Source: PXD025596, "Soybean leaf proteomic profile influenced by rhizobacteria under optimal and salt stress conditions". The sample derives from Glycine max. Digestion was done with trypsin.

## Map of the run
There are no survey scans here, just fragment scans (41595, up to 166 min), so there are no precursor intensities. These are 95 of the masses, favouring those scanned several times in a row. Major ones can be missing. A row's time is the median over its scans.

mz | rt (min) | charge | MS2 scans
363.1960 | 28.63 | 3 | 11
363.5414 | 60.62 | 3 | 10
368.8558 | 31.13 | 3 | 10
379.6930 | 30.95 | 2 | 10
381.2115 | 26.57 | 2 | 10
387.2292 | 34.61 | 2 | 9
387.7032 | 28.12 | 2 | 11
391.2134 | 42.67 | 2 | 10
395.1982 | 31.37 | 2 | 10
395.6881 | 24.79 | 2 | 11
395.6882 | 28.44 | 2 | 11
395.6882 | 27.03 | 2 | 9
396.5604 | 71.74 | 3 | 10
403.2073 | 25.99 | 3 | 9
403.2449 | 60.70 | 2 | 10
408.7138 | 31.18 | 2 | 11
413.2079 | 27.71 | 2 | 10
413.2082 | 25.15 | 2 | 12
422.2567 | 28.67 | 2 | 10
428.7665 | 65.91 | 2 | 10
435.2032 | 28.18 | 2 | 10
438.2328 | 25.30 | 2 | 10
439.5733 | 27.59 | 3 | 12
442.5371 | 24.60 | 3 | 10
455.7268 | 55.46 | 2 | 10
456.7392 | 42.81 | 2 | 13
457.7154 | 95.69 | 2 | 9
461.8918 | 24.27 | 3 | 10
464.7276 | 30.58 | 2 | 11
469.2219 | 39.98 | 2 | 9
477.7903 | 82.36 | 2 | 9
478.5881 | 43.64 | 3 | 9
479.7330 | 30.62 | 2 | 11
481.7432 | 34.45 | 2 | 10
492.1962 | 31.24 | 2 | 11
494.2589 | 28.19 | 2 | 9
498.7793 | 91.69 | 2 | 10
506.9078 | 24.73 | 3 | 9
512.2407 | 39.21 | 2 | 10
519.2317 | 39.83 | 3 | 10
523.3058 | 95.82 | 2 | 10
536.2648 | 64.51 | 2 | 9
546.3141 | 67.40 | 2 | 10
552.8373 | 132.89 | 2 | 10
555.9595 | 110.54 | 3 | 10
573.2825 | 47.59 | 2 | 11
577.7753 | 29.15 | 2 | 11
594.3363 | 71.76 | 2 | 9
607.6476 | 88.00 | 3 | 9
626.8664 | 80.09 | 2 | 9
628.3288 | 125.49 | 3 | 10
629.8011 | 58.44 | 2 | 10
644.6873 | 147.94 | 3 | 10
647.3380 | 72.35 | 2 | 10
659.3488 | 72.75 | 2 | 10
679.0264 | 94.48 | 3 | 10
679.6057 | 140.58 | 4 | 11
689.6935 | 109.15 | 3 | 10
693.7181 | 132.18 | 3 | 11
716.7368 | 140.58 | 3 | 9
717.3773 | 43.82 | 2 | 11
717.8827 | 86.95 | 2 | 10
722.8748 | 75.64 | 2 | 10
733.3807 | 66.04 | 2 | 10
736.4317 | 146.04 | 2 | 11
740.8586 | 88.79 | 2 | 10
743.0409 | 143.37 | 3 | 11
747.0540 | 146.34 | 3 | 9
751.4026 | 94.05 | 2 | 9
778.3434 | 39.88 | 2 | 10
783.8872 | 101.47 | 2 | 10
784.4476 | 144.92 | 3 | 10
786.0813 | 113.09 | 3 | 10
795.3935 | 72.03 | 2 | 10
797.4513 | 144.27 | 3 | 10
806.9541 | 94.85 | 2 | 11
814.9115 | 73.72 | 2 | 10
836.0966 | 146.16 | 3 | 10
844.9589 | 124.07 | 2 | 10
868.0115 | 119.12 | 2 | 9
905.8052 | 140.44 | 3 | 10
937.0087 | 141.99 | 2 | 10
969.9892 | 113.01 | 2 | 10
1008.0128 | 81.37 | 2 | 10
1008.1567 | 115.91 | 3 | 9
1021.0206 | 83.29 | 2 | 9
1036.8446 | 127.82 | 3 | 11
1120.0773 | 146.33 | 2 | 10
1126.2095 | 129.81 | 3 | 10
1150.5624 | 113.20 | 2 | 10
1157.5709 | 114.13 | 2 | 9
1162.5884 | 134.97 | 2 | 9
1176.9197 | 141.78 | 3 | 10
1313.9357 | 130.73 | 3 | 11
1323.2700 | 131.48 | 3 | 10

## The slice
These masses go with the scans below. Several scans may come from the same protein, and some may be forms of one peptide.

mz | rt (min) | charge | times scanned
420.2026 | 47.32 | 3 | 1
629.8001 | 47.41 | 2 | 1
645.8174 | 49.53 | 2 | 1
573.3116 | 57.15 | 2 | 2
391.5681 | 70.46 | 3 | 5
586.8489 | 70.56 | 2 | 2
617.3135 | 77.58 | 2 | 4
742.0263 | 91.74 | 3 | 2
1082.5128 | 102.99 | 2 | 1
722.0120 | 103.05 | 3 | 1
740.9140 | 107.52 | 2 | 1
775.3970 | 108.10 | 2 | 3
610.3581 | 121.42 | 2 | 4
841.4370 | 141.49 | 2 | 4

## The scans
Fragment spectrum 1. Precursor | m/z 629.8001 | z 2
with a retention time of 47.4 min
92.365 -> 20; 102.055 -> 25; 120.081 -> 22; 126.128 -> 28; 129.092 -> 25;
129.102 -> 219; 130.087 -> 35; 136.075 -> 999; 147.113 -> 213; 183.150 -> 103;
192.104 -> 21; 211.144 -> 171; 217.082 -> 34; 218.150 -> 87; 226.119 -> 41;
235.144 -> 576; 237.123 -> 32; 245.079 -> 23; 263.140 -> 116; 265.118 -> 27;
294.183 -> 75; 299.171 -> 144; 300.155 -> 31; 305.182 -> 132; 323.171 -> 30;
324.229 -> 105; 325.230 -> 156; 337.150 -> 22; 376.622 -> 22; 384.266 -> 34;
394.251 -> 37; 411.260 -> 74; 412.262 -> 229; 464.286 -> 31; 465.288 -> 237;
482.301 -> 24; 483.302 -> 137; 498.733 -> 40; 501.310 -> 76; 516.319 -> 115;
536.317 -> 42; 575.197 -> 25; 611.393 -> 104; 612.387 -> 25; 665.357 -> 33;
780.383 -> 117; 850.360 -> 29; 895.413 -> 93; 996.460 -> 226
Interpreted peaks:
147.113 → y1
294.183 → y2
536.317 → y4
665.357 → y5
780.383 → y6
895.413 → y7
996.460 → y8
498.733 → y8(2+)
263.140 → b2
129.102 → y1-H2O
130.087 → y1-NH3
235.144 → a2
217.082 → TD internal
237.123 → YT-CO internal
265.118 → YT internal
102.055 → immonium E
120.081 → immonium F
136.075 → immonium Y
Interpretation: VYTDDENKFK - 0.99
Protein: PsbP C-terminal domain-containing protein (LOC100785276, I1JSR3)

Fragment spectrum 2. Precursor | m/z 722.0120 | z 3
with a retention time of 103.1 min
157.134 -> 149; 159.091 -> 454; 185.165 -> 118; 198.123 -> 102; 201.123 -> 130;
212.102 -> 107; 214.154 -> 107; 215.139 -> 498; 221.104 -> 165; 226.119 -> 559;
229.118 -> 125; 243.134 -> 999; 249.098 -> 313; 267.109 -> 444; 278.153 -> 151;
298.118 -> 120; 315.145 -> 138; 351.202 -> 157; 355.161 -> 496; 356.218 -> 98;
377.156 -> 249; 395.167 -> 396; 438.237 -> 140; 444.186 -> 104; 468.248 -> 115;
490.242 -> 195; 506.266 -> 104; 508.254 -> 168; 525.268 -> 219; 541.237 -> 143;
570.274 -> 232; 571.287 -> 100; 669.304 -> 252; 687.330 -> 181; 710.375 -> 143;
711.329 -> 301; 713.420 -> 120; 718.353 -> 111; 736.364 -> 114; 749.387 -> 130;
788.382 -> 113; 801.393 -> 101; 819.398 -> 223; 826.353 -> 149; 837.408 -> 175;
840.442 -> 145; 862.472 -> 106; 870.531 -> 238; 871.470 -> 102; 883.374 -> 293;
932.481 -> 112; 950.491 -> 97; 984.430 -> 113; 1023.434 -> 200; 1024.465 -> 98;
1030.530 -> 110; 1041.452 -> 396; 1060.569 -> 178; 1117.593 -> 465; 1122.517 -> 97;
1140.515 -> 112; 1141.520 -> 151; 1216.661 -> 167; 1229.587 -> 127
Interpreted peaks:
351.202 → y3
438.237 → y4
525.268 → y5
711.329 → y7
826.353 → y8
883.374 → y9
984.430 → y10
1041.452 → y11
1140.515 → y12
243.134 → b2
356.218 → b3
710.375 → b6
1023.434 → y11-H2O
1122.517 → y12-H2O
215.139 → a2
355.161 → PQE internal
444.186 → QEW internal
468.248 → EIPQ internal
541.237 → PQEW internal
159.091 → immonium W
1141.520 → y12 isotope
Interpretation: IEIPQEWQVGTGDGESSGFK - 0.99
Protein: PsbP C-terminal domain-containing protein (LOC100785276, I1JSR3)
Further peaks fit a co-eluting peptide: EHQIIDTLVGPTLKDEVMK, charge 3, m/z 722.72; its peaks: b2 267.109, y2 278.153, b3 395.167, y4 506.266, b4 508.254, b6 736.364, y6 749.387, b7 837.408, y7 862.472, b8 950.491, y9 1060.569, y10 1117.593, y11 1216.661

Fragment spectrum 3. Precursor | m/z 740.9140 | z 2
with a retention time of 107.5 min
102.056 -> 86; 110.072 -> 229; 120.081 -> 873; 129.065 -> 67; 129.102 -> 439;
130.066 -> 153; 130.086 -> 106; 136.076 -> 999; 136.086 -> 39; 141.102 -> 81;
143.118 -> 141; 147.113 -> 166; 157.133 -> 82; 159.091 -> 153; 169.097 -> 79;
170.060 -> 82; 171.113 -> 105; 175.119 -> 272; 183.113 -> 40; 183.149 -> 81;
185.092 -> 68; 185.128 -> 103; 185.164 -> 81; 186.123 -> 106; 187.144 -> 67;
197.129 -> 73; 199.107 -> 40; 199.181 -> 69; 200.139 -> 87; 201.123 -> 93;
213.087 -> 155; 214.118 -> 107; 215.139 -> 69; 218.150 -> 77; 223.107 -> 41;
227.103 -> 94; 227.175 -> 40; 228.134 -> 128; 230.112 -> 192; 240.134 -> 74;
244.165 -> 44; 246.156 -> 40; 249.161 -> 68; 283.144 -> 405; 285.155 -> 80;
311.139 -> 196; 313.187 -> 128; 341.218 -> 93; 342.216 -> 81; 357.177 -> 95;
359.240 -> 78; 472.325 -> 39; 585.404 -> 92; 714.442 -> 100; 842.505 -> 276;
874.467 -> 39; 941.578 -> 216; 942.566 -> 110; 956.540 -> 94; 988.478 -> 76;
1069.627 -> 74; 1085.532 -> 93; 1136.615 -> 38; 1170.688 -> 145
Interpreted peaks:
175.119 → y1
246.156 → y2
359.240 → y3
472.325 → y4
585.404 → y5
714.442 → y6
842.505 → y7
941.578 → y8
1069.627 → y9
1170.688 → y10
311.139 → b2
342.216 → y3-NH3
283.144 → a2
157.133 → LA-CO internal
185.128 → LA internal
199.181 → II-CO internal
200.139 → QV-CO internal
227.175 → II internal
228.134 → QV internal
230.112 → TQ internal
357.177 → VQE internal
102.056 → immonium E
120.081 → immonium F
136.076 → immonium Y
Interpretation: FYTQVQEIILAR - 0.99
Protein: glycerol-1-phosphatase (GLYMA_13G096400, I1LVR2)

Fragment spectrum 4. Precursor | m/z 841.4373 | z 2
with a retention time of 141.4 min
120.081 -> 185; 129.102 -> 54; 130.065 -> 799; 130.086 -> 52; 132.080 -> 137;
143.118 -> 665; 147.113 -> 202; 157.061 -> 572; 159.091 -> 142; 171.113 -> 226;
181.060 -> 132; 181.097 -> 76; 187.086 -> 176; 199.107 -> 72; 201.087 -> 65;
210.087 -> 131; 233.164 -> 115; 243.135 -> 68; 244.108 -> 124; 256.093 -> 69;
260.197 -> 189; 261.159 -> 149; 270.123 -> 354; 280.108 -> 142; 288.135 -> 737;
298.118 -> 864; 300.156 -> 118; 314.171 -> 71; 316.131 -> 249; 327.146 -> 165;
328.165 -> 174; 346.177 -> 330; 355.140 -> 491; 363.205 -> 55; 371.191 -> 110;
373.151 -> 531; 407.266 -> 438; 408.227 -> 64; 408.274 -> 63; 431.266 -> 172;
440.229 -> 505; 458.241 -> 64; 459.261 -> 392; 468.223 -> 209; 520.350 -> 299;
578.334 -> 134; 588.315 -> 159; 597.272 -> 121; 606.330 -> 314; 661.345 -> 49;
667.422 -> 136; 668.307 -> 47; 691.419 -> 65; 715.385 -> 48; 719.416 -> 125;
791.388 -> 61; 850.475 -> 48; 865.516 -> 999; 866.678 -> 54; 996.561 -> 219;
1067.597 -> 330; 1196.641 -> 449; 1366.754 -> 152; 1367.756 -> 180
Interpreted peaks:
147.113 → y1
260.197 → y2
407.266 → y3
520.350 → y4
667.422 → y5
865.516 → y7
996.561 → y8
1067.597 → y9
1196.641 → y10
1366.754 → y12
316.131 → b2
373.151 → b3
129.102 → y1-H2O
130.086 → y1-NH3
298.118 → b2-H2O
355.140 → b3-H2O
468.223 → b4-H2O
597.272 → b5-H2O
668.307 → b6-H2O
288.135 → a2
143.118 → GI-CO internal
171.113 → GI internal
181.097 → PT-H2O internal
199.107 → PT internal
201.087 → EA internal
233.164 → FL-CO internal
243.135 → IE internal
244.108 → WG internal
261.159 → FL internal
300.156 → GIE internal
314.171 → IEA internal
328.165 → PTF-H2O internal
346.177 → PTF internal
371.191 → GIEA internal
408.227 → FLF internal
459.261 → PTFL internal
606.330 → PTFLF internal
719.416 → PTFLFL internal
120.081 → immonium F
159.091 → immonium W
1367.756 → y12 isotope
Interpretation: EWGIEAMPTFLFLK - 0.99
Protein: Thioredoxin domain-containing protein (LOC100499879, I1K7N6)

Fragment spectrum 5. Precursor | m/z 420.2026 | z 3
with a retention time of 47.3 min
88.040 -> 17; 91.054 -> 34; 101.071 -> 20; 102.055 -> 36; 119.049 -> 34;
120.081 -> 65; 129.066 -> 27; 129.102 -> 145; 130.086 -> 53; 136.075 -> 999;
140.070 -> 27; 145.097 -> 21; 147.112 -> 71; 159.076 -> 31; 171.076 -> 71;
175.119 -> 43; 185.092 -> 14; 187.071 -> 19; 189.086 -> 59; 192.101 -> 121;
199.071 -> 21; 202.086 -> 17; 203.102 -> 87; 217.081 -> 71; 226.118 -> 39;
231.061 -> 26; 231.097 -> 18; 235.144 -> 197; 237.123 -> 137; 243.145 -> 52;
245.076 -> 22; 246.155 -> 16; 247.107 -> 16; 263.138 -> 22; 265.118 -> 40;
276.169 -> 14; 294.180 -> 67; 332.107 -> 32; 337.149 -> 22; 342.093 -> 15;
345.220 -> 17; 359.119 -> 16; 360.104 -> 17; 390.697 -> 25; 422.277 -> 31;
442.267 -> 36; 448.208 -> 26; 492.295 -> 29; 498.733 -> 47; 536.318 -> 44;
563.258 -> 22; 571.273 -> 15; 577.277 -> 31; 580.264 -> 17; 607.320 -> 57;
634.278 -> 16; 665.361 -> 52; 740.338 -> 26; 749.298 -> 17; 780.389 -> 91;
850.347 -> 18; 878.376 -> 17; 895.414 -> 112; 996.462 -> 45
Same neutral mass as scan 1, in a different charge state and at about the same time. Recurring here: scan 1's y1, y2, y4, y5, y6, y7, y8 and y8(2+).
Interpreted peaks:
147.112 → y1
294.180 → y2
422.277 → y3
536.318 → y4
665.361 → y5
780.389 → y6
390.697 → y6(2+)
895.414 → y7
448.208 → y7(2+)
996.462 → y8
498.733 → y8(2+)
580.264 → y9(2+)
263.138 → b2
129.102 → y1-H2O
130.086 → y1-NH3
276.169 → y2-H2O
235.144 → a2
189.086 → TD-CO internal
199.071 → TD-H2O internal
217.081 → TD internal
231.061 → DD internal
237.123 → YT-CO internal
243.145 → NK internal
245.076 → DE internal
247.107 → YT-H2O internal
265.118 → YT internal
332.107 → TDD internal
342.093 → DDE-H2O internal
359.119 → DEN internal
360.104 → DDE internal
88.040 → immonium D
102.055 → immonium E
120.081 → immonium F
136.075 → immonium Y
Interpretation: VYTDDENKFK - 0.99
Protein: PsbP C-terminal domain-containing protein (LOC100785276, I1JSR3)

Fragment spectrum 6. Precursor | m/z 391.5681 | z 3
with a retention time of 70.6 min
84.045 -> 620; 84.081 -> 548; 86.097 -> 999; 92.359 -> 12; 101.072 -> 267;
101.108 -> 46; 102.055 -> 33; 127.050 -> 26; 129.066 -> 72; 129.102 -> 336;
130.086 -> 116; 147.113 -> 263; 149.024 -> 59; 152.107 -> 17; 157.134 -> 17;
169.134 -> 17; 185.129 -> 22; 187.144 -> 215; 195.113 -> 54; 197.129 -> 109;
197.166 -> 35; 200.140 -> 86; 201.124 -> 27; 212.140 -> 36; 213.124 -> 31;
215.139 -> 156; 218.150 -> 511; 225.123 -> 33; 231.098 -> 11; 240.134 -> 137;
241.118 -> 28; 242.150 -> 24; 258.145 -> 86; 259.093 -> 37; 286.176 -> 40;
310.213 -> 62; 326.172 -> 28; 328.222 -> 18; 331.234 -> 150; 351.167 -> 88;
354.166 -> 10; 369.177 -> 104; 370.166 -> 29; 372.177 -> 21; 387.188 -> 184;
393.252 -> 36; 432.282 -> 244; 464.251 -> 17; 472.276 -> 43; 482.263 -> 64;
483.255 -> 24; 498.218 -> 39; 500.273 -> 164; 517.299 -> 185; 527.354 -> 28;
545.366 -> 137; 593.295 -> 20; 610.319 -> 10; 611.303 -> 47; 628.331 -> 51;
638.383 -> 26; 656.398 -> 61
Interpreted peaks:
147.113 → y1
218.150 → y2
331.234 → y3
432.282 → y4
545.366 → y5
258.145 → b2
387.188 → b3
500.273 → b4
628.331 → b5
129.102 → y1-H2O
130.086 → y1-NH3
200.140 → y2-H2O
201.124 → y2-NH3
527.354 → y5-H2O
656.398 → y6-NH3
240.134 → b2-H2O
241.118 → b2-NH3
369.177 → b3-H2O
482.263 → b4-H2O
610.319 → b5-H2O
611.303 → b5-NH3
101.108 → a1
472.276 → a4
157.134 → IA-CO internal
185.129 → IA internal
187.144 → LT-CO internal
197.129 → LT-H2O internal
215.139 → LT internal
231.098 → EE-CO internal
242.150 → LQ internal
259.093 → EE internal
286.176 → TIA internal
310.213 → LTI-H2O internal
328.222 → LTI internal
354.166 → EEL-H2O internal
372.177 → EEL internal
84.045 → immonium E-H2O
84.081 → immonium K-NH3
86.097 → immonium L/I
101.072 → immonium Q
102.055 → immonium E
Interpretation: KEELQLTIAK - 0.99
Protein: Thioredoxin domain-containing protein (LOC100499879, I1K7N6)

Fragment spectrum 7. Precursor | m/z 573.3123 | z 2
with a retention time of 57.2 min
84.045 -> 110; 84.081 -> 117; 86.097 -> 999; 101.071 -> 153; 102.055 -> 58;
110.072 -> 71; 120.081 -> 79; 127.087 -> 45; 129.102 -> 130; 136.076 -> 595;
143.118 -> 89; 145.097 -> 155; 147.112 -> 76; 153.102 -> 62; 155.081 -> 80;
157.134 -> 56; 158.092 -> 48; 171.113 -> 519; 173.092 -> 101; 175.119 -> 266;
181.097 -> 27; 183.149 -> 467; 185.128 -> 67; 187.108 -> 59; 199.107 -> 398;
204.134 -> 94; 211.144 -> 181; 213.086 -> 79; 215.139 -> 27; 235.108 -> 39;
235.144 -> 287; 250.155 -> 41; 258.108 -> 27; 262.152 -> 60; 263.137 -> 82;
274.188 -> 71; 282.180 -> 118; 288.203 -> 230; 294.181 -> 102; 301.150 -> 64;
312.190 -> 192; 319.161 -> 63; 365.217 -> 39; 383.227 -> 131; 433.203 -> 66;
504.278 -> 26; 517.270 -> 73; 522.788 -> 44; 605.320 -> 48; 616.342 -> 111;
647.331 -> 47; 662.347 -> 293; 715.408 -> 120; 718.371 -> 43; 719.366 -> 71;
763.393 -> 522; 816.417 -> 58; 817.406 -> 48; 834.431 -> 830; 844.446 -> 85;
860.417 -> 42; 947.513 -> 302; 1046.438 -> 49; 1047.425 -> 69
Interpreted peaks:
175.119 → y1
288.203 → y2
504.278 → y4
605.320 → y5
662.347 → y6
763.393 → y7
834.431 → y8
947.513 → y9
522.788 → y10(2+)
199.107 → b2
312.190 → b3
383.227 → b4
158.092 → y1-NH3
816.417 → y8-H2O
817.406 → y8-NH3
181.097 → b2-H2O
294.181 → b3-H2O
365.217 → b4-H2O
171.113 → a2
145.097 → AT-CO internal
155.081 → AT-H2O internal
157.134 → IA-CO internal
173.092 → AT internal
183.149 → PI-CO internal
185.128 → IA internal
211.144 → PI internal
282.180 → PIA internal
84.045 → immonium E-H2O
86.097 → immonium L/I
102.055 → immonium E
Interpretation: TPIATGTSEIR - 0.99
Protein: Glycosyltransferase (LOC100804361, I1NFW9)

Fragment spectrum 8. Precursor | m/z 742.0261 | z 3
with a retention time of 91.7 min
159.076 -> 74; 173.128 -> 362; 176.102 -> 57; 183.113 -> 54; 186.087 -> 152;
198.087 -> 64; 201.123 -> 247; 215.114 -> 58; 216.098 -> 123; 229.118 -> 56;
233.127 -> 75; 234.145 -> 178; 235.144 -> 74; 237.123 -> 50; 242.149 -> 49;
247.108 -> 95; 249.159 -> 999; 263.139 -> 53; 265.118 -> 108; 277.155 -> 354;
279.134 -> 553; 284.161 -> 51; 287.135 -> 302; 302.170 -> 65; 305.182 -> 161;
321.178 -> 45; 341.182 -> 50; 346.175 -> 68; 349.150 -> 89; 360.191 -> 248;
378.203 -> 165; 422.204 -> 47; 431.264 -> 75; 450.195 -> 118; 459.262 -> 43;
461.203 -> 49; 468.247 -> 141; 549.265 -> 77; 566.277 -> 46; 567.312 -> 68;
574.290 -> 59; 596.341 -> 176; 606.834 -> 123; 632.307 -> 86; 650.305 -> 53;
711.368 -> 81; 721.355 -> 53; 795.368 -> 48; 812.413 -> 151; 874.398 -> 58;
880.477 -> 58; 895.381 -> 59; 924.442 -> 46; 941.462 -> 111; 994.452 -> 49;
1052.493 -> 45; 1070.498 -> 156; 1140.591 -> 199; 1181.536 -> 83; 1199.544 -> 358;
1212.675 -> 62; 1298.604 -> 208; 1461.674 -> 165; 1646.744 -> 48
Interpreted peaks:
234.145 → y2
305.182 → y3
468.247 → y4
596.341 → y5
711.368 → y6
812.413 → y7
941.462 → y8
1070.498 → y9
1199.544 → y10
1298.604 → y11
1461.674 → y12
795.368 → y13(2+)
1646.744 → y14
874.398 → y15(2+)
277.155 → b2
378.203 → b3
1052.493 → y9-H2O
1181.536 → y10-H2O
360.191 → b3-H2O
459.262 → b4-H2O
249.159 → a2
159.076 → TG internal
173.128 → TV-CO internal
183.113 → TV-H2O internal
186.087 → GQ internal
201.123 → TV internal
229.118 → VE internal
235.144 → YV-CO internal
237.123 → YT-CO internal
247.108 → YT-H2O internal
263.139 → YV internal
265.118 → YT internal
284.161 → TVT-H2O internal
287.135 → TGQ internal
302.170 → TVT internal
349.150 → GQY internal
450.195 → TGQY internal
Interpretation: LYTVTGQYVEEETDKYASK - 0.99
Protein: PsbP C-terminal domain-containing protein (LOC100785276, I1JSR3)

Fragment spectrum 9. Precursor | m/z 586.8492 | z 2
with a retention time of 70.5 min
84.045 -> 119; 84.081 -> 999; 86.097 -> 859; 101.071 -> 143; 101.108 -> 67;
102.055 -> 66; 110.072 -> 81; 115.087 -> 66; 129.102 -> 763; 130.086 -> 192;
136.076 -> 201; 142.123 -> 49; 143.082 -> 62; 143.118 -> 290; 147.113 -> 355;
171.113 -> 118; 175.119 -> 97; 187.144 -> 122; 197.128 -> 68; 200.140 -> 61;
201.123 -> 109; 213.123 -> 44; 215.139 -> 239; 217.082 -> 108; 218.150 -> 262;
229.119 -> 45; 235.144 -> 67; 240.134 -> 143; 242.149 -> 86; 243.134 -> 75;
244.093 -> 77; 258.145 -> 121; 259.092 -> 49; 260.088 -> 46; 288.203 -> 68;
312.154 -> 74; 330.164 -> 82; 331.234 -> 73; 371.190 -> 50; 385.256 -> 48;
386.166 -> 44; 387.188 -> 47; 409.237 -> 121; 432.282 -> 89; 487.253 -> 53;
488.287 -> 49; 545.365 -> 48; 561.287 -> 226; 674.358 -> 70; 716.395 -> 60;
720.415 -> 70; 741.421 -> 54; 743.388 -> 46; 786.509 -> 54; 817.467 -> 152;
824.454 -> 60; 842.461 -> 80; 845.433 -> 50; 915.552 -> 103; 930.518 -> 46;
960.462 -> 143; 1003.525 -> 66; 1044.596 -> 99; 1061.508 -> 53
The same neutral mass as scan 6, in a different charge state and at about the same time. Recurring here: that scan's b2, b3, y1, y2, y3, y4 and y5.
Interpreted peaks:
147.113 → y1
218.150 → y2
331.234 → y3
432.282 → y4
545.365 → y5
786.509 → y7
915.552 → y8
1044.596 → y9
258.145 → b2
387.188 → b3
741.421 → b6
842.461 → b7
129.102 → y1-H2O
130.086 → y1-NH3
200.140 → y2-H2O
201.123 → y2-NH3
240.134 → b2-H2O
824.454 → b7-H2O
101.108 → a1
371.190 → ELQ internal
84.045 → immonium E-H2O
84.081 → immonium K-NH3
86.097 → immonium L/I
101.071 → immonium Q
102.055 → immonium E
Interpretation: KEELQLTIAK - 0.99
Protein: Thioredoxin domain-containing protein (LOC100499879, I1K7N6)
Further peaks fit a co-eluting peptide: LTDEEVAELR, charge 2, m/z 587.80; its peaks: y1 175.119, b2 215.139, y2 288.203, b3 330.164, y6 716.395, y7 845.433, y8 960.462, y9 1061.508

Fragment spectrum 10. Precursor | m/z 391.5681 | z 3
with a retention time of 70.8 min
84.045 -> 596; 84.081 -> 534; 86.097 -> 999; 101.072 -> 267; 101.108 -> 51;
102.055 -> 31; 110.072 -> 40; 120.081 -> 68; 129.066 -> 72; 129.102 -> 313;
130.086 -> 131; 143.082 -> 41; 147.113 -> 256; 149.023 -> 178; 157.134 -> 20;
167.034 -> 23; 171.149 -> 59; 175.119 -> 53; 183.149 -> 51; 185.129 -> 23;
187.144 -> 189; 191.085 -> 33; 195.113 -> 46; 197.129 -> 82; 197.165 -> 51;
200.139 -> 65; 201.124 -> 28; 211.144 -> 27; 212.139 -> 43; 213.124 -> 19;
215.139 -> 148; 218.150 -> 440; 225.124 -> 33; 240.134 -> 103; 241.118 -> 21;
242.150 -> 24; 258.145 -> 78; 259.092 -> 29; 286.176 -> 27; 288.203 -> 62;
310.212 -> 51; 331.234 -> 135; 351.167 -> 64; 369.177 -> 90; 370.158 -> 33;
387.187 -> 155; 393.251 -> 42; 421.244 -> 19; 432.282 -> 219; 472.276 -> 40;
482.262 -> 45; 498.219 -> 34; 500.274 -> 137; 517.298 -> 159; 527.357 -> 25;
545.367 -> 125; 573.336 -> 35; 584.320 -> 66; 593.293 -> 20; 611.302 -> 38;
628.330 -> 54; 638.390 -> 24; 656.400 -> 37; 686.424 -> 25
The same precursor as scan 6 and at about the same time. Recurring here: that scan's b3, b4, b5, y1, y2, y3, y4 and y5.
Interpreted peaks:
147.113 → y1
218.150 → y2
331.234 → y3
432.282 → y4
545.367 → y5
258.145 → b2
387.187 → b3
500.274 → b4
628.330 → b5
129.102 → y1-H2O
130.086 → y1-NH3
200.139 → y2-H2O
201.124 → y2-NH3
527.357 → y5-H2O
656.400 → y6-NH3
240.134 → b2-H2O
241.118 → b2-NH3
369.177 → b3-H2O
370.158 → b3-NH3
482.262 → b4-H2O
611.302 → b5-NH3
101.108 → a1
472.276 → a4
157.134 → IA-CO internal
185.129 → IA internal
187.144 → LT-CO internal
197.129 → LT-H2O internal
215.139 → LT internal
242.150 → LQ internal
259.092 → EE internal
286.176 → TIA internal
84.045 → immonium E-H2O
84.081 → immonium K-NH3
86.097 → immonium L/I
101.072 → immonium Q
102.055 → immonium E
Interpretation: KEELQLTIAK - 0.99
Protein: Thioredoxin domain-containing protein (LOC100499879, I1K7N6)

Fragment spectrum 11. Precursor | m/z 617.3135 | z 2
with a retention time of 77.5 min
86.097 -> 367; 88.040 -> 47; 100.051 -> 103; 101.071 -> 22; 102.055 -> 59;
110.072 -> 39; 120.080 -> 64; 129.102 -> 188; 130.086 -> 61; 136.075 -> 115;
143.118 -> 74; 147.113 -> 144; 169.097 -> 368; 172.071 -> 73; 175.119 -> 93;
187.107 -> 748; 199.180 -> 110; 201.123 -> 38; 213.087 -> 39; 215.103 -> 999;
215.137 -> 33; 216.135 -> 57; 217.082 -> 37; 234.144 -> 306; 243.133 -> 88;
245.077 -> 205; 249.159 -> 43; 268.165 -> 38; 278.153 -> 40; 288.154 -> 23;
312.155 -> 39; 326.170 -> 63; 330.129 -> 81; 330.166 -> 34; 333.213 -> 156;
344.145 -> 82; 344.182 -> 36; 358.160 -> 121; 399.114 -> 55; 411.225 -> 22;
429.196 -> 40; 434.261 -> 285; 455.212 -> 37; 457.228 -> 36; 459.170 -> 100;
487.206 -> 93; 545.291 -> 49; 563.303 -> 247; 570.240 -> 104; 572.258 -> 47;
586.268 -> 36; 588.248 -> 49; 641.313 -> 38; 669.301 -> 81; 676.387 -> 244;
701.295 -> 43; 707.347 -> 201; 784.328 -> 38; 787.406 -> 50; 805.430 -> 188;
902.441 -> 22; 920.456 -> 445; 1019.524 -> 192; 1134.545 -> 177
Interpreted peaks:
147.113 → y1
234.144 → y2
333.213 → y3
434.261 → y4
563.303 → y5
676.387 → y6
805.430 → y7
920.456 → y8
1019.524 → y9
1134.545 → y10
215.103 → b2
429.196 → b4
129.102 → y1-H2O
130.086 → y1-NH3
216.135 → y2-H2O
545.291 → y5-H2O
902.441 → y8-H2O
187.107 → a2
201.123 → TV internal
215.137 → EL-CO internal
217.082 → DE-CO internal
243.133 → EL internal
245.077 → DE internal
288.154 → TVS internal
312.155 → ETV-H2O internal
326.170 → LET-H2O internal
330.129 → DVD internal
330.166 → ETV internal
344.145 → VDE internal
344.182 → LET internal
358.160 → DEL internal
457.228 → VDEL internal
459.170 → DVDE internal
487.206 → DELE internal
86.097 → immonium L/I
88.040 → immonium D
102.055 → immonium E
Interpretation: VDVDELETVSK - 0.99
Protein: Thioredoxin domain-containing protein (LOC100499879, I1K7N6)

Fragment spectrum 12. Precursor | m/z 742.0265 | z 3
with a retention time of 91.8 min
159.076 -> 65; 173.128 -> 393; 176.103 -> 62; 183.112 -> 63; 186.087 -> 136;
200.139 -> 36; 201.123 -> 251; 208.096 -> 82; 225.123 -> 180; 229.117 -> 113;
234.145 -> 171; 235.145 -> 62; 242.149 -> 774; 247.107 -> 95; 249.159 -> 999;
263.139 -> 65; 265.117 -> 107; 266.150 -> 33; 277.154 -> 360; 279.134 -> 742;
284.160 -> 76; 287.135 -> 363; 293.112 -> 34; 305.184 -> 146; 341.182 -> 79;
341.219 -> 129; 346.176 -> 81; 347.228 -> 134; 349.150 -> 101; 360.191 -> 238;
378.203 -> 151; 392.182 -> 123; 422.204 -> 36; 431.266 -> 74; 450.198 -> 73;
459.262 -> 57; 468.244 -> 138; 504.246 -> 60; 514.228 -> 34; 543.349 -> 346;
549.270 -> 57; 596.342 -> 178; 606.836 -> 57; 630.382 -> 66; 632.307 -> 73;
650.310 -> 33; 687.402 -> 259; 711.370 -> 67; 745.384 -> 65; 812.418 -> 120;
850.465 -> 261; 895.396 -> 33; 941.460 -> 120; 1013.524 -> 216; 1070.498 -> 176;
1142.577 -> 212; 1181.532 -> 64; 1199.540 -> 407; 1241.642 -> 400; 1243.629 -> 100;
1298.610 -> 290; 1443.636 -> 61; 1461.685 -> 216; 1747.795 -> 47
Same precursor as scan 8 and at about the same time. Shared peaks include scan 8's y5, y6, y7, y8, y9, y10, y11 and y12.
Interpreted peaks:
234.145 → y2
305.184 → y3
468.244 → y4
596.342 → y5
711.370 → y6
812.418 → y7
941.460 → y8
1070.498 → y9
1199.540 → y10
1298.610 → y11
1461.685 → y12
1747.795 → y15
277.154 → b2
378.203 → b3
1181.532 → y10-H2O
360.191 → b3-H2O
459.262 → b4-H2O
745.384 → b7-H2O
249.159 → a2
287.135 → TGQ internal
349.150 → GQY internal
392.182 → YVE internal
450.198 → TGQY internal
Interpretation: LYTVTGQYVEEETDKYASK - 0.99
Protein: PsbP C-terminal domain-containing protein (LOC100785276, I1JSR3)
Further peaks fit a co-eluting peptide: IQVEYYGSPVSLK, charge 2, m/z 741.90; its peaks: b2 242.149, b3 341.219, y3 347.228, y5 543.349, y6 630.382, y7 687.402, y8 850.465, y9 1013.524, y10 1142.577, y11 1241.642

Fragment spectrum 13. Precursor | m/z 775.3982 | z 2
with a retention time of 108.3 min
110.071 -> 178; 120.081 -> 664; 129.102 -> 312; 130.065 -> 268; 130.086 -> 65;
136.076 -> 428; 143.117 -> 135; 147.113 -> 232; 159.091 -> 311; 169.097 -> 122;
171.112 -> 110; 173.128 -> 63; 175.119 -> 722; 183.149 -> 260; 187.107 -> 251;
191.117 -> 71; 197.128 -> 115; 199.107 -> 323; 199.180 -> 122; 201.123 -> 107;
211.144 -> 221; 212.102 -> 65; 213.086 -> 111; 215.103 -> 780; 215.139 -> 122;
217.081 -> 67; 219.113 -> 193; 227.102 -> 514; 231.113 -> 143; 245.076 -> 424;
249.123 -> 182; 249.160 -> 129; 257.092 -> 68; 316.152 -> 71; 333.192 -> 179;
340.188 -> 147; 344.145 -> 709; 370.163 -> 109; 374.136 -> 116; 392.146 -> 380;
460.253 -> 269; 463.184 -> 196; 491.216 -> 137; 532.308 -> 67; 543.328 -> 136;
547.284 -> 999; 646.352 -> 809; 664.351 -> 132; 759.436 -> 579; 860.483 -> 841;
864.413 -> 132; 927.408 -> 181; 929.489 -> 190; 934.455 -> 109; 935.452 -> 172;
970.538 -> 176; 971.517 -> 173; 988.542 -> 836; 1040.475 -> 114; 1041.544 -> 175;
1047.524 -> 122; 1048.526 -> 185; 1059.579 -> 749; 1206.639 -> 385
Interpreted peaks:
175.119 → y1
460.253 → y4
547.284 → y5
646.352 → y6
759.436 → y7
860.483 → y8
988.542 → y9
1059.579 → y10
1206.639 → y11
215.103 → b2
344.145 → b3
491.216 → b4
970.538 → y9-H2O
971.517 → y9-NH3
187.107 → a2
316.152 → a3
143.117 → GL-CO internal
171.112 → GL internal
191.117 → FA-CO internal
197.128 → TL-H2O internal
215.139 → TL internal
217.081 → DE-CO internal
219.113 → FA internal
245.076 → DE internal
374.136 → DEF-H2O internal
392.146 → DEF internal
463.184 → DEFA internal
120.081 → immonium F
Interpretation: VDEFAQTLVSGLDR - 0.99
Protein: PsbP C-terminal domain-containing protein (LOC100785276, I1JSR3)

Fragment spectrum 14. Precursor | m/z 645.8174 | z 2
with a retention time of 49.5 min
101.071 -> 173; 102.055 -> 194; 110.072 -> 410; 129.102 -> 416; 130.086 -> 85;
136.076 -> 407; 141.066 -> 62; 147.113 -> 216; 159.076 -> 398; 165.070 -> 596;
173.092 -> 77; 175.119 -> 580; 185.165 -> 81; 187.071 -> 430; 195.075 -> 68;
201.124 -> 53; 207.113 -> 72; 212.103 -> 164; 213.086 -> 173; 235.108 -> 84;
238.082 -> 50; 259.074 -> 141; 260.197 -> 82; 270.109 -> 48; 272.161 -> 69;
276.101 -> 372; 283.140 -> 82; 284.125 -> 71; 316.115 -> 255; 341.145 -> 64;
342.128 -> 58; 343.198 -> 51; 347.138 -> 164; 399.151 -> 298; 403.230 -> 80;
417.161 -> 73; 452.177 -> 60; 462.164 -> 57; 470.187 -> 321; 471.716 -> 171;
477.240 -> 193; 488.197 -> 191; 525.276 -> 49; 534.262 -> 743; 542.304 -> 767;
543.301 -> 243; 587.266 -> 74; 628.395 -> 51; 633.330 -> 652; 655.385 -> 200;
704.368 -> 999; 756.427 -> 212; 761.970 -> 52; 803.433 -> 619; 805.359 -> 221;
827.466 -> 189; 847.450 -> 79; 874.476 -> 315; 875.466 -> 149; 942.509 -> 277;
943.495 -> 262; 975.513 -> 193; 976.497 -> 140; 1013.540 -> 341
Interpreted peaks:
175.119 → y1
477.240 → y5
534.262 → y6
633.330 → y7
704.368 → y8
803.433 → y9
874.476 → y10
975.513 → y11
187.071 → b2
316.115 → b3
417.161 → b4
488.197 → b5
587.266 → b6
399.151 → b4-H2O
470.187 → b5-H2O
159.076 → a2
173.092 → TA internal
272.161 → TAV internal
343.198 → TAVA internal
102.055 → immonium E
Interpretation: DAETAVAVGGSSAR - 0.99
Protein: Glycosyltransferase (LOC100804361, I1NFW9)
Further peaks fit a co-eluting peptide: M(ox)QADATLPAAQR, charge 2, m/z 644.82; its peaks: b2 276.101, b3 347.138, b4 462.164, y5 542.304, y6 655.385, y8 827.466, y10 1013.540

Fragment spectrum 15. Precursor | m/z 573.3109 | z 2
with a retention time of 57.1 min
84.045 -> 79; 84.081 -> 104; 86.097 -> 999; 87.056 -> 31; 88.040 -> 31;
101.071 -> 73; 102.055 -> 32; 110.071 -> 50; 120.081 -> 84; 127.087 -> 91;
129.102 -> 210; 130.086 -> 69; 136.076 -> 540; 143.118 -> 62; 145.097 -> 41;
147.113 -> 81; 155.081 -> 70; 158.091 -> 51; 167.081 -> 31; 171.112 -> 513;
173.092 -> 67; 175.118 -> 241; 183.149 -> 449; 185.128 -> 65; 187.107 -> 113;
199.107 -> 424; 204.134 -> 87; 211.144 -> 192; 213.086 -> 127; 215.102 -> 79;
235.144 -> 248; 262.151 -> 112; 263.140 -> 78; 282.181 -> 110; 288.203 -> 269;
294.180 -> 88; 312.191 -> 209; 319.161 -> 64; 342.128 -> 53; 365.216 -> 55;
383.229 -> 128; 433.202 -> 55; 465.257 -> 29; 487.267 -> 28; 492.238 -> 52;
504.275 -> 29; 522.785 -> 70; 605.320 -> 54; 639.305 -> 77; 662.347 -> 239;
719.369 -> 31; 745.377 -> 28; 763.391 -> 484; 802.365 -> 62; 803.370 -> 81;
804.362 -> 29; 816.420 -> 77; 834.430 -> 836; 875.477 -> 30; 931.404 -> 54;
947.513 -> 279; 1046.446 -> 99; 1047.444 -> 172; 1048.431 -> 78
The same precursor as scan 7 and at about the same time. The peaks in common include scan 7's y2, y4, y5, y6, y7, y8, y9 and y10(2+).
Interpreted peaks:
175.118 → y1
288.203 → y2
504.275 → y4
605.320 → y5
662.347 → y6
763.391 → y7
834.430 → y8
947.513 → y9
522.785 → y10(2+)
199.107 → b2
312.191 → b3
383.229 → b4
158.091 → y1-NH3
745.377 → y7-H2O
816.420 → y8-H2O
465.257 → y9-H2O(2+)
294.180 → b3-H2O
365.216 → b4-H2O
171.112 → a2
145.097 → AT-CO internal
155.081 → AT-H2O internal
173.092 → AT internal
183.149 → PI-CO internal
185.128 → IA internal
211.144 → PI internal
282.181 → PIA internal
84.045 → immonium E-H2O
86.097 → immonium L/I
102.055 → immonium E
Interpretation: TPIATGTSEIR - 0.99
Protein: Glycosyltransferase (LOC100804361, I1NFW9)

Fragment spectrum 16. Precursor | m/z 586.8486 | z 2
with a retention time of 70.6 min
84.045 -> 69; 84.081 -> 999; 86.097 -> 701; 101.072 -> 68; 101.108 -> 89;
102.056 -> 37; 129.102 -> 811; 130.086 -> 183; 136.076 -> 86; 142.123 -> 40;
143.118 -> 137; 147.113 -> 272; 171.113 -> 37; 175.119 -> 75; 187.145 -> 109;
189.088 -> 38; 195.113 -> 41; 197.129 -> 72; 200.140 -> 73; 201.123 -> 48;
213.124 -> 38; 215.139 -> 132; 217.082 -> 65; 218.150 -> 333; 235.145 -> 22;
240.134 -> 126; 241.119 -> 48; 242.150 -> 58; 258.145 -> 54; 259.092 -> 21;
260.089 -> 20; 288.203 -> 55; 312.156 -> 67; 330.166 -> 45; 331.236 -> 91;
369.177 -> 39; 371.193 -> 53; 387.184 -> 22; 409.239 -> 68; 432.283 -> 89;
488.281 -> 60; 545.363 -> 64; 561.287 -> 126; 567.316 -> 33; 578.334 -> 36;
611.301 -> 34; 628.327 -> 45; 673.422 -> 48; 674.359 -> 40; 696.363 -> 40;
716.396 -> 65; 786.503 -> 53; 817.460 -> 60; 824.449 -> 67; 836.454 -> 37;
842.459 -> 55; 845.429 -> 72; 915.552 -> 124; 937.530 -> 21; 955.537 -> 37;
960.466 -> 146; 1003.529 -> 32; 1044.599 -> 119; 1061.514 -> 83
Same neutral mass as scan 6, in a different charge state and at about the same time. Shared peaks include that scan's b2, b3, b5, y1, y2, y3, y4 and y5.
Interpreted peaks:
147.113 → y1
218.150 → y2
331.236 → y3
432.283 → y4
545.363 → y5
673.422 → y6
786.503 → y7
915.552 → y8
1044.599 → y9
258.145 → b2
387.184 → b3
628.327 → b5
842.459 → b7
955.537 → b8
129.102 → y1-H2O
130.086 → y1-NH3
200.140 → y2-H2O
201.123 → y2-NH3
240.134 → b2-H2O
241.119 → b2-NH3
369.177 → b3-H2O
611.301 → b5-NH3
824.449 → b7-H2O
937.530 → b8-H2O
101.108 → a1
578.334 → p-NH3(2+)
242.150 → LQ internal
259.092 → EE internal
371.193 → ELQ internal
84.045 → immonium E-H2O
84.081 → immonium K-NH3
86.097 → immonium L/I
101.072 → immonium Q
102.056 → immonium E
Interpretation: KEELQLTIAK - 0.99
Protein: Thioredoxin domain-containing protein (LOC100499879, I1K7N6)
Further peaks fit a co-eluting peptide: LTDEEVAELR, charge 2, m/z 587.80; its peaks: y1 175.119, b2 215.139, y2 288.203, b3 330.166, y4 488.281, y6 716.396, y7 845.429, y8 960.466, y9 1061.514

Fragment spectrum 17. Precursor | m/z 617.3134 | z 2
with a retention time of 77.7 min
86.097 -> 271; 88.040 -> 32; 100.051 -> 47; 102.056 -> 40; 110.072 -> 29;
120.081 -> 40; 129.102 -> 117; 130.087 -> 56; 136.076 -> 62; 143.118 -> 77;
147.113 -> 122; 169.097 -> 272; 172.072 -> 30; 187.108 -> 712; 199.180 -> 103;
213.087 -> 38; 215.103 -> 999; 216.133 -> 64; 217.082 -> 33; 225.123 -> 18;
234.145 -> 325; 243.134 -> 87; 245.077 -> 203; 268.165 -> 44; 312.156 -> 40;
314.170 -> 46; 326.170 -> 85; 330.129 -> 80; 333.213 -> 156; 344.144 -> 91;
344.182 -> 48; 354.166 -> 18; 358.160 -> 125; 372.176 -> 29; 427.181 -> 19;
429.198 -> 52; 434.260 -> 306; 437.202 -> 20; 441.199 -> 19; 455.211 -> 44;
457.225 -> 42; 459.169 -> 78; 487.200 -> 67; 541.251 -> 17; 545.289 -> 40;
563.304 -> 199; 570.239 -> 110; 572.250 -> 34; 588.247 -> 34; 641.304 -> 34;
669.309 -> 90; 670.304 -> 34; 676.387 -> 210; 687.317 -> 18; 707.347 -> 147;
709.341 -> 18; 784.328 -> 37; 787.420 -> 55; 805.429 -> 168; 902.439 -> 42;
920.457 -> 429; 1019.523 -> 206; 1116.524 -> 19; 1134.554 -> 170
Same precursor as scan 11 and at about the same time. Shared peaks include that scan's y3, y4, y5, y6, y7, y8, y9 and y10.
Interpreted peaks:
147.113 → y1
234.145 → y2
333.213 → y3
434.260 → y4
563.304 → y5
676.387 → y6
805.429 → y7
920.457 → y8
1019.523 → y9
1134.554 → y10
215.103 → b2
314.170 → b3
429.198 → b4
129.102 → y1-H2O
130.087 → y1-NH3
216.133 → y2-H2O
545.289 → y5-H2O
787.420 → y7-H2O
902.439 → y8-H2O
187.108 → a2
217.082 → DE-CO internal
225.123 → EL-H2O internal
243.134 → EL internal
245.077 → DE internal
326.170 → LET-H2O internal
330.129 → DVD internal
344.144 → VDE internal
344.182 → LET internal
354.166 → ELE-H2O internal
358.160 → DEL internal
372.176 → ELE internal
459.169 → DVDE internal
487.200 → DELE internal
86.097 → immonium L/I
88.040 → immonium D
102.056 → immonium E
Interpretation: VDVDELETVSK - 0.99
Protein: Thioredoxin domain-containing protein (LOC100499879, I1K7N6)

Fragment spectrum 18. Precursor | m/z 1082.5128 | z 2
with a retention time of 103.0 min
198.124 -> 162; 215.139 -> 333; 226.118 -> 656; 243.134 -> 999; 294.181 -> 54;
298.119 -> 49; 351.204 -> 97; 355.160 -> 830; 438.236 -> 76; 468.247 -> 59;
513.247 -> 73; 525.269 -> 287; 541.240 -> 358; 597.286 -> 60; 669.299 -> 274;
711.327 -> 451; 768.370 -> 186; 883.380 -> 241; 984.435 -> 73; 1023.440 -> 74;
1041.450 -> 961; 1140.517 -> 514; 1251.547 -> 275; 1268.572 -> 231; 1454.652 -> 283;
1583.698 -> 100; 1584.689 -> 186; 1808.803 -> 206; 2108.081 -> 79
The same neutral mass as scan 2, at another charge and at about the same time. Shared peaks include scan 2's y3, y4, y5, y7, y9, y10, y11 and y12.
Interpreted peaks:
294.181 → y2
351.204 → y3
438.236 → y4
525.269 → y5
711.327 → y7
883.380 → y9
984.435 → y10
1041.450 → y11
1140.517 → y12
1268.572 → y13
1454.652 → y14
1583.698 → y15
1808.803 → y17
243.134 → b2
1023.440 → y11-H2O
1251.547 → y13-NH3
215.139 → a2
198.124 → PQ-CO internal
226.118 → PQ internal
355.160 → PQE internal
468.247 → EIPQ internal
541.240 → PQEW internal
669.299 → PQEWQ internal
768.370 → PQEWQV internal
1584.689 → y15 isotope
Interpretation: IEIPQEWQVGTGDGESSGFK - 0.99
Protein: PsbP C-terminal domain-containing protein (LOC100785276, I1JSR3)

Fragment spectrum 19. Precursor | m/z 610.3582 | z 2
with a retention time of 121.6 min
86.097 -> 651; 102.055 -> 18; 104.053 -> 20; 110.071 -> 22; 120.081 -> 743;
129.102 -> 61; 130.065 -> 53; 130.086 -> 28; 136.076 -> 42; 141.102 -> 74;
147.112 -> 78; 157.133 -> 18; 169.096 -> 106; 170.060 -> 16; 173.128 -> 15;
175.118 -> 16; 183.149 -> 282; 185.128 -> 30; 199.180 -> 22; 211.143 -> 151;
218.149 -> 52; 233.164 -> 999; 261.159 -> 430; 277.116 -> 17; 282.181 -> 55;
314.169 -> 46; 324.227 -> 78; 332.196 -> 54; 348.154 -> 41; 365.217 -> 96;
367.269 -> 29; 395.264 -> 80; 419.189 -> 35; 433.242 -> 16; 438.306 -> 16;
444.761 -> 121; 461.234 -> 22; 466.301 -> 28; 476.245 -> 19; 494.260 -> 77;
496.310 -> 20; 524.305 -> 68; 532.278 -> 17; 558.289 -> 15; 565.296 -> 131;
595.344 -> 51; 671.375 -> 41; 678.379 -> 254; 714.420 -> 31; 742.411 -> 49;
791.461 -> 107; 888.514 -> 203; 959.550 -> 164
Interpreted peaks:
147.112 → y1
218.149 → y2
365.217 → y3
494.260 → y4
565.296 → y5
678.379 → y6
791.461 → y7
888.514 → y8
444.761 → y8(2+)
959.550 → y9
261.159 → b2
332.196 → b3
129.102 → y1-H2O
130.086 → y1-NH3
476.245 → y4-H2O
233.164 → a2
141.102 → AP-CO internal
157.133 → IA-CO internal
169.096 → AP internal
183.149 → PI-CO internal
185.128 → IA internal
211.143 → PI internal
277.116 → EF internal
282.181 → IAP internal
314.169 → LAE internal
324.227 → PIL internal
348.154 → AEF internal
395.264 → IAPI internal
419.189 → AEFA internal
461.234 → LAEF internal
524.305 → PILAE internal
671.375 → PILAEF internal
86.097 → immonium L/I
102.055 → immonium E
120.081 → immonium F
Interpretation: FIAPILAEFAK - 0.99
Protein: Thioredoxin domain-containing protein (LOC100499879, I1K7N6)

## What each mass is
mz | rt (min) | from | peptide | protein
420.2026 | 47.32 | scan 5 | VYTDDENKFK | PsbP C-terminal domain-containing protein (I1JSR3)
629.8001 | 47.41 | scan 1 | VYTDDENKFK | PsbP C-terminal domain-containing protein (I1JSR3)
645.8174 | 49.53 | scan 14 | DAETAVAVGGSSAR | Glycosyltransferase (I1NFW9)
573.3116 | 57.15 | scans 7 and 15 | TPIATGTSEIR | Glycosyltransferase (I1NFW9)
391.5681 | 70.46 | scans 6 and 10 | KEELQLTIAK | Thioredoxin domain-containing protein (I1K7N6)
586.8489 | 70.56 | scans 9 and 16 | KEELQLTIAK | Thioredoxin domain-containing protein (I1K7N6)
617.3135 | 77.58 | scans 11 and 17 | VDVDELETVSK | Thioredoxin domain-containing protein (I1K7N6)
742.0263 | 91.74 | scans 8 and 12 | LYTVTGQYVEEETDKYASK | PsbP C-terminal domain-containing protein (I1JSR3)
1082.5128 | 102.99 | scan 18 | IEIPQEWQVGTGDGESSGFK | PsbP C-terminal domain-containing protein (I1JSR3)
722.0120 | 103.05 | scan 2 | IEIPQEWQVGTGDGESSGFK | PsbP C-terminal domain-containing protein (I1JSR3)
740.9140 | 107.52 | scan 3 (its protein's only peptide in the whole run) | FYTQVQEIILAR | glycerol-1-phosphatase (I1LVR2) (rests on one peptide)
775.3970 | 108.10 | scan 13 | VDEFAQTLVSGLDR | PsbP C-terminal domain-containing protein (I1JSR3)
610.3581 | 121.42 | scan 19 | FIAPILAEFAK | Thioredoxin domain-containing protein (I1K7N6)
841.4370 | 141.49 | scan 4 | EWGIEAMPTFLFLK | Thioredoxin domain-containing protein (I1K7N6)

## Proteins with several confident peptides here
- Scans 1, 2, 5, 8, 12, 13 and 18: 4 peptides of PsbP C-terminal domain-containing protein (LOC100785276, I1JSR3). These scans cover residues 85-114, 149-162 and 215-233 of its 255 residues.
- Scans 4, 6, 9, 10, 11, 16, 17 and 19: 4 peptides of Thioredoxin domain-containing protein (LOC100499879, I1K7N6). These scans cover residues 44-54, 64-88 and 101-110 of its 117 residues.
- Scans 7, 14 and 15: 2 peptides of Glycosyltransferase (LOC100804361, I1NFW9). These scans cover residues 250-260 and 447-460 of its 480 residues.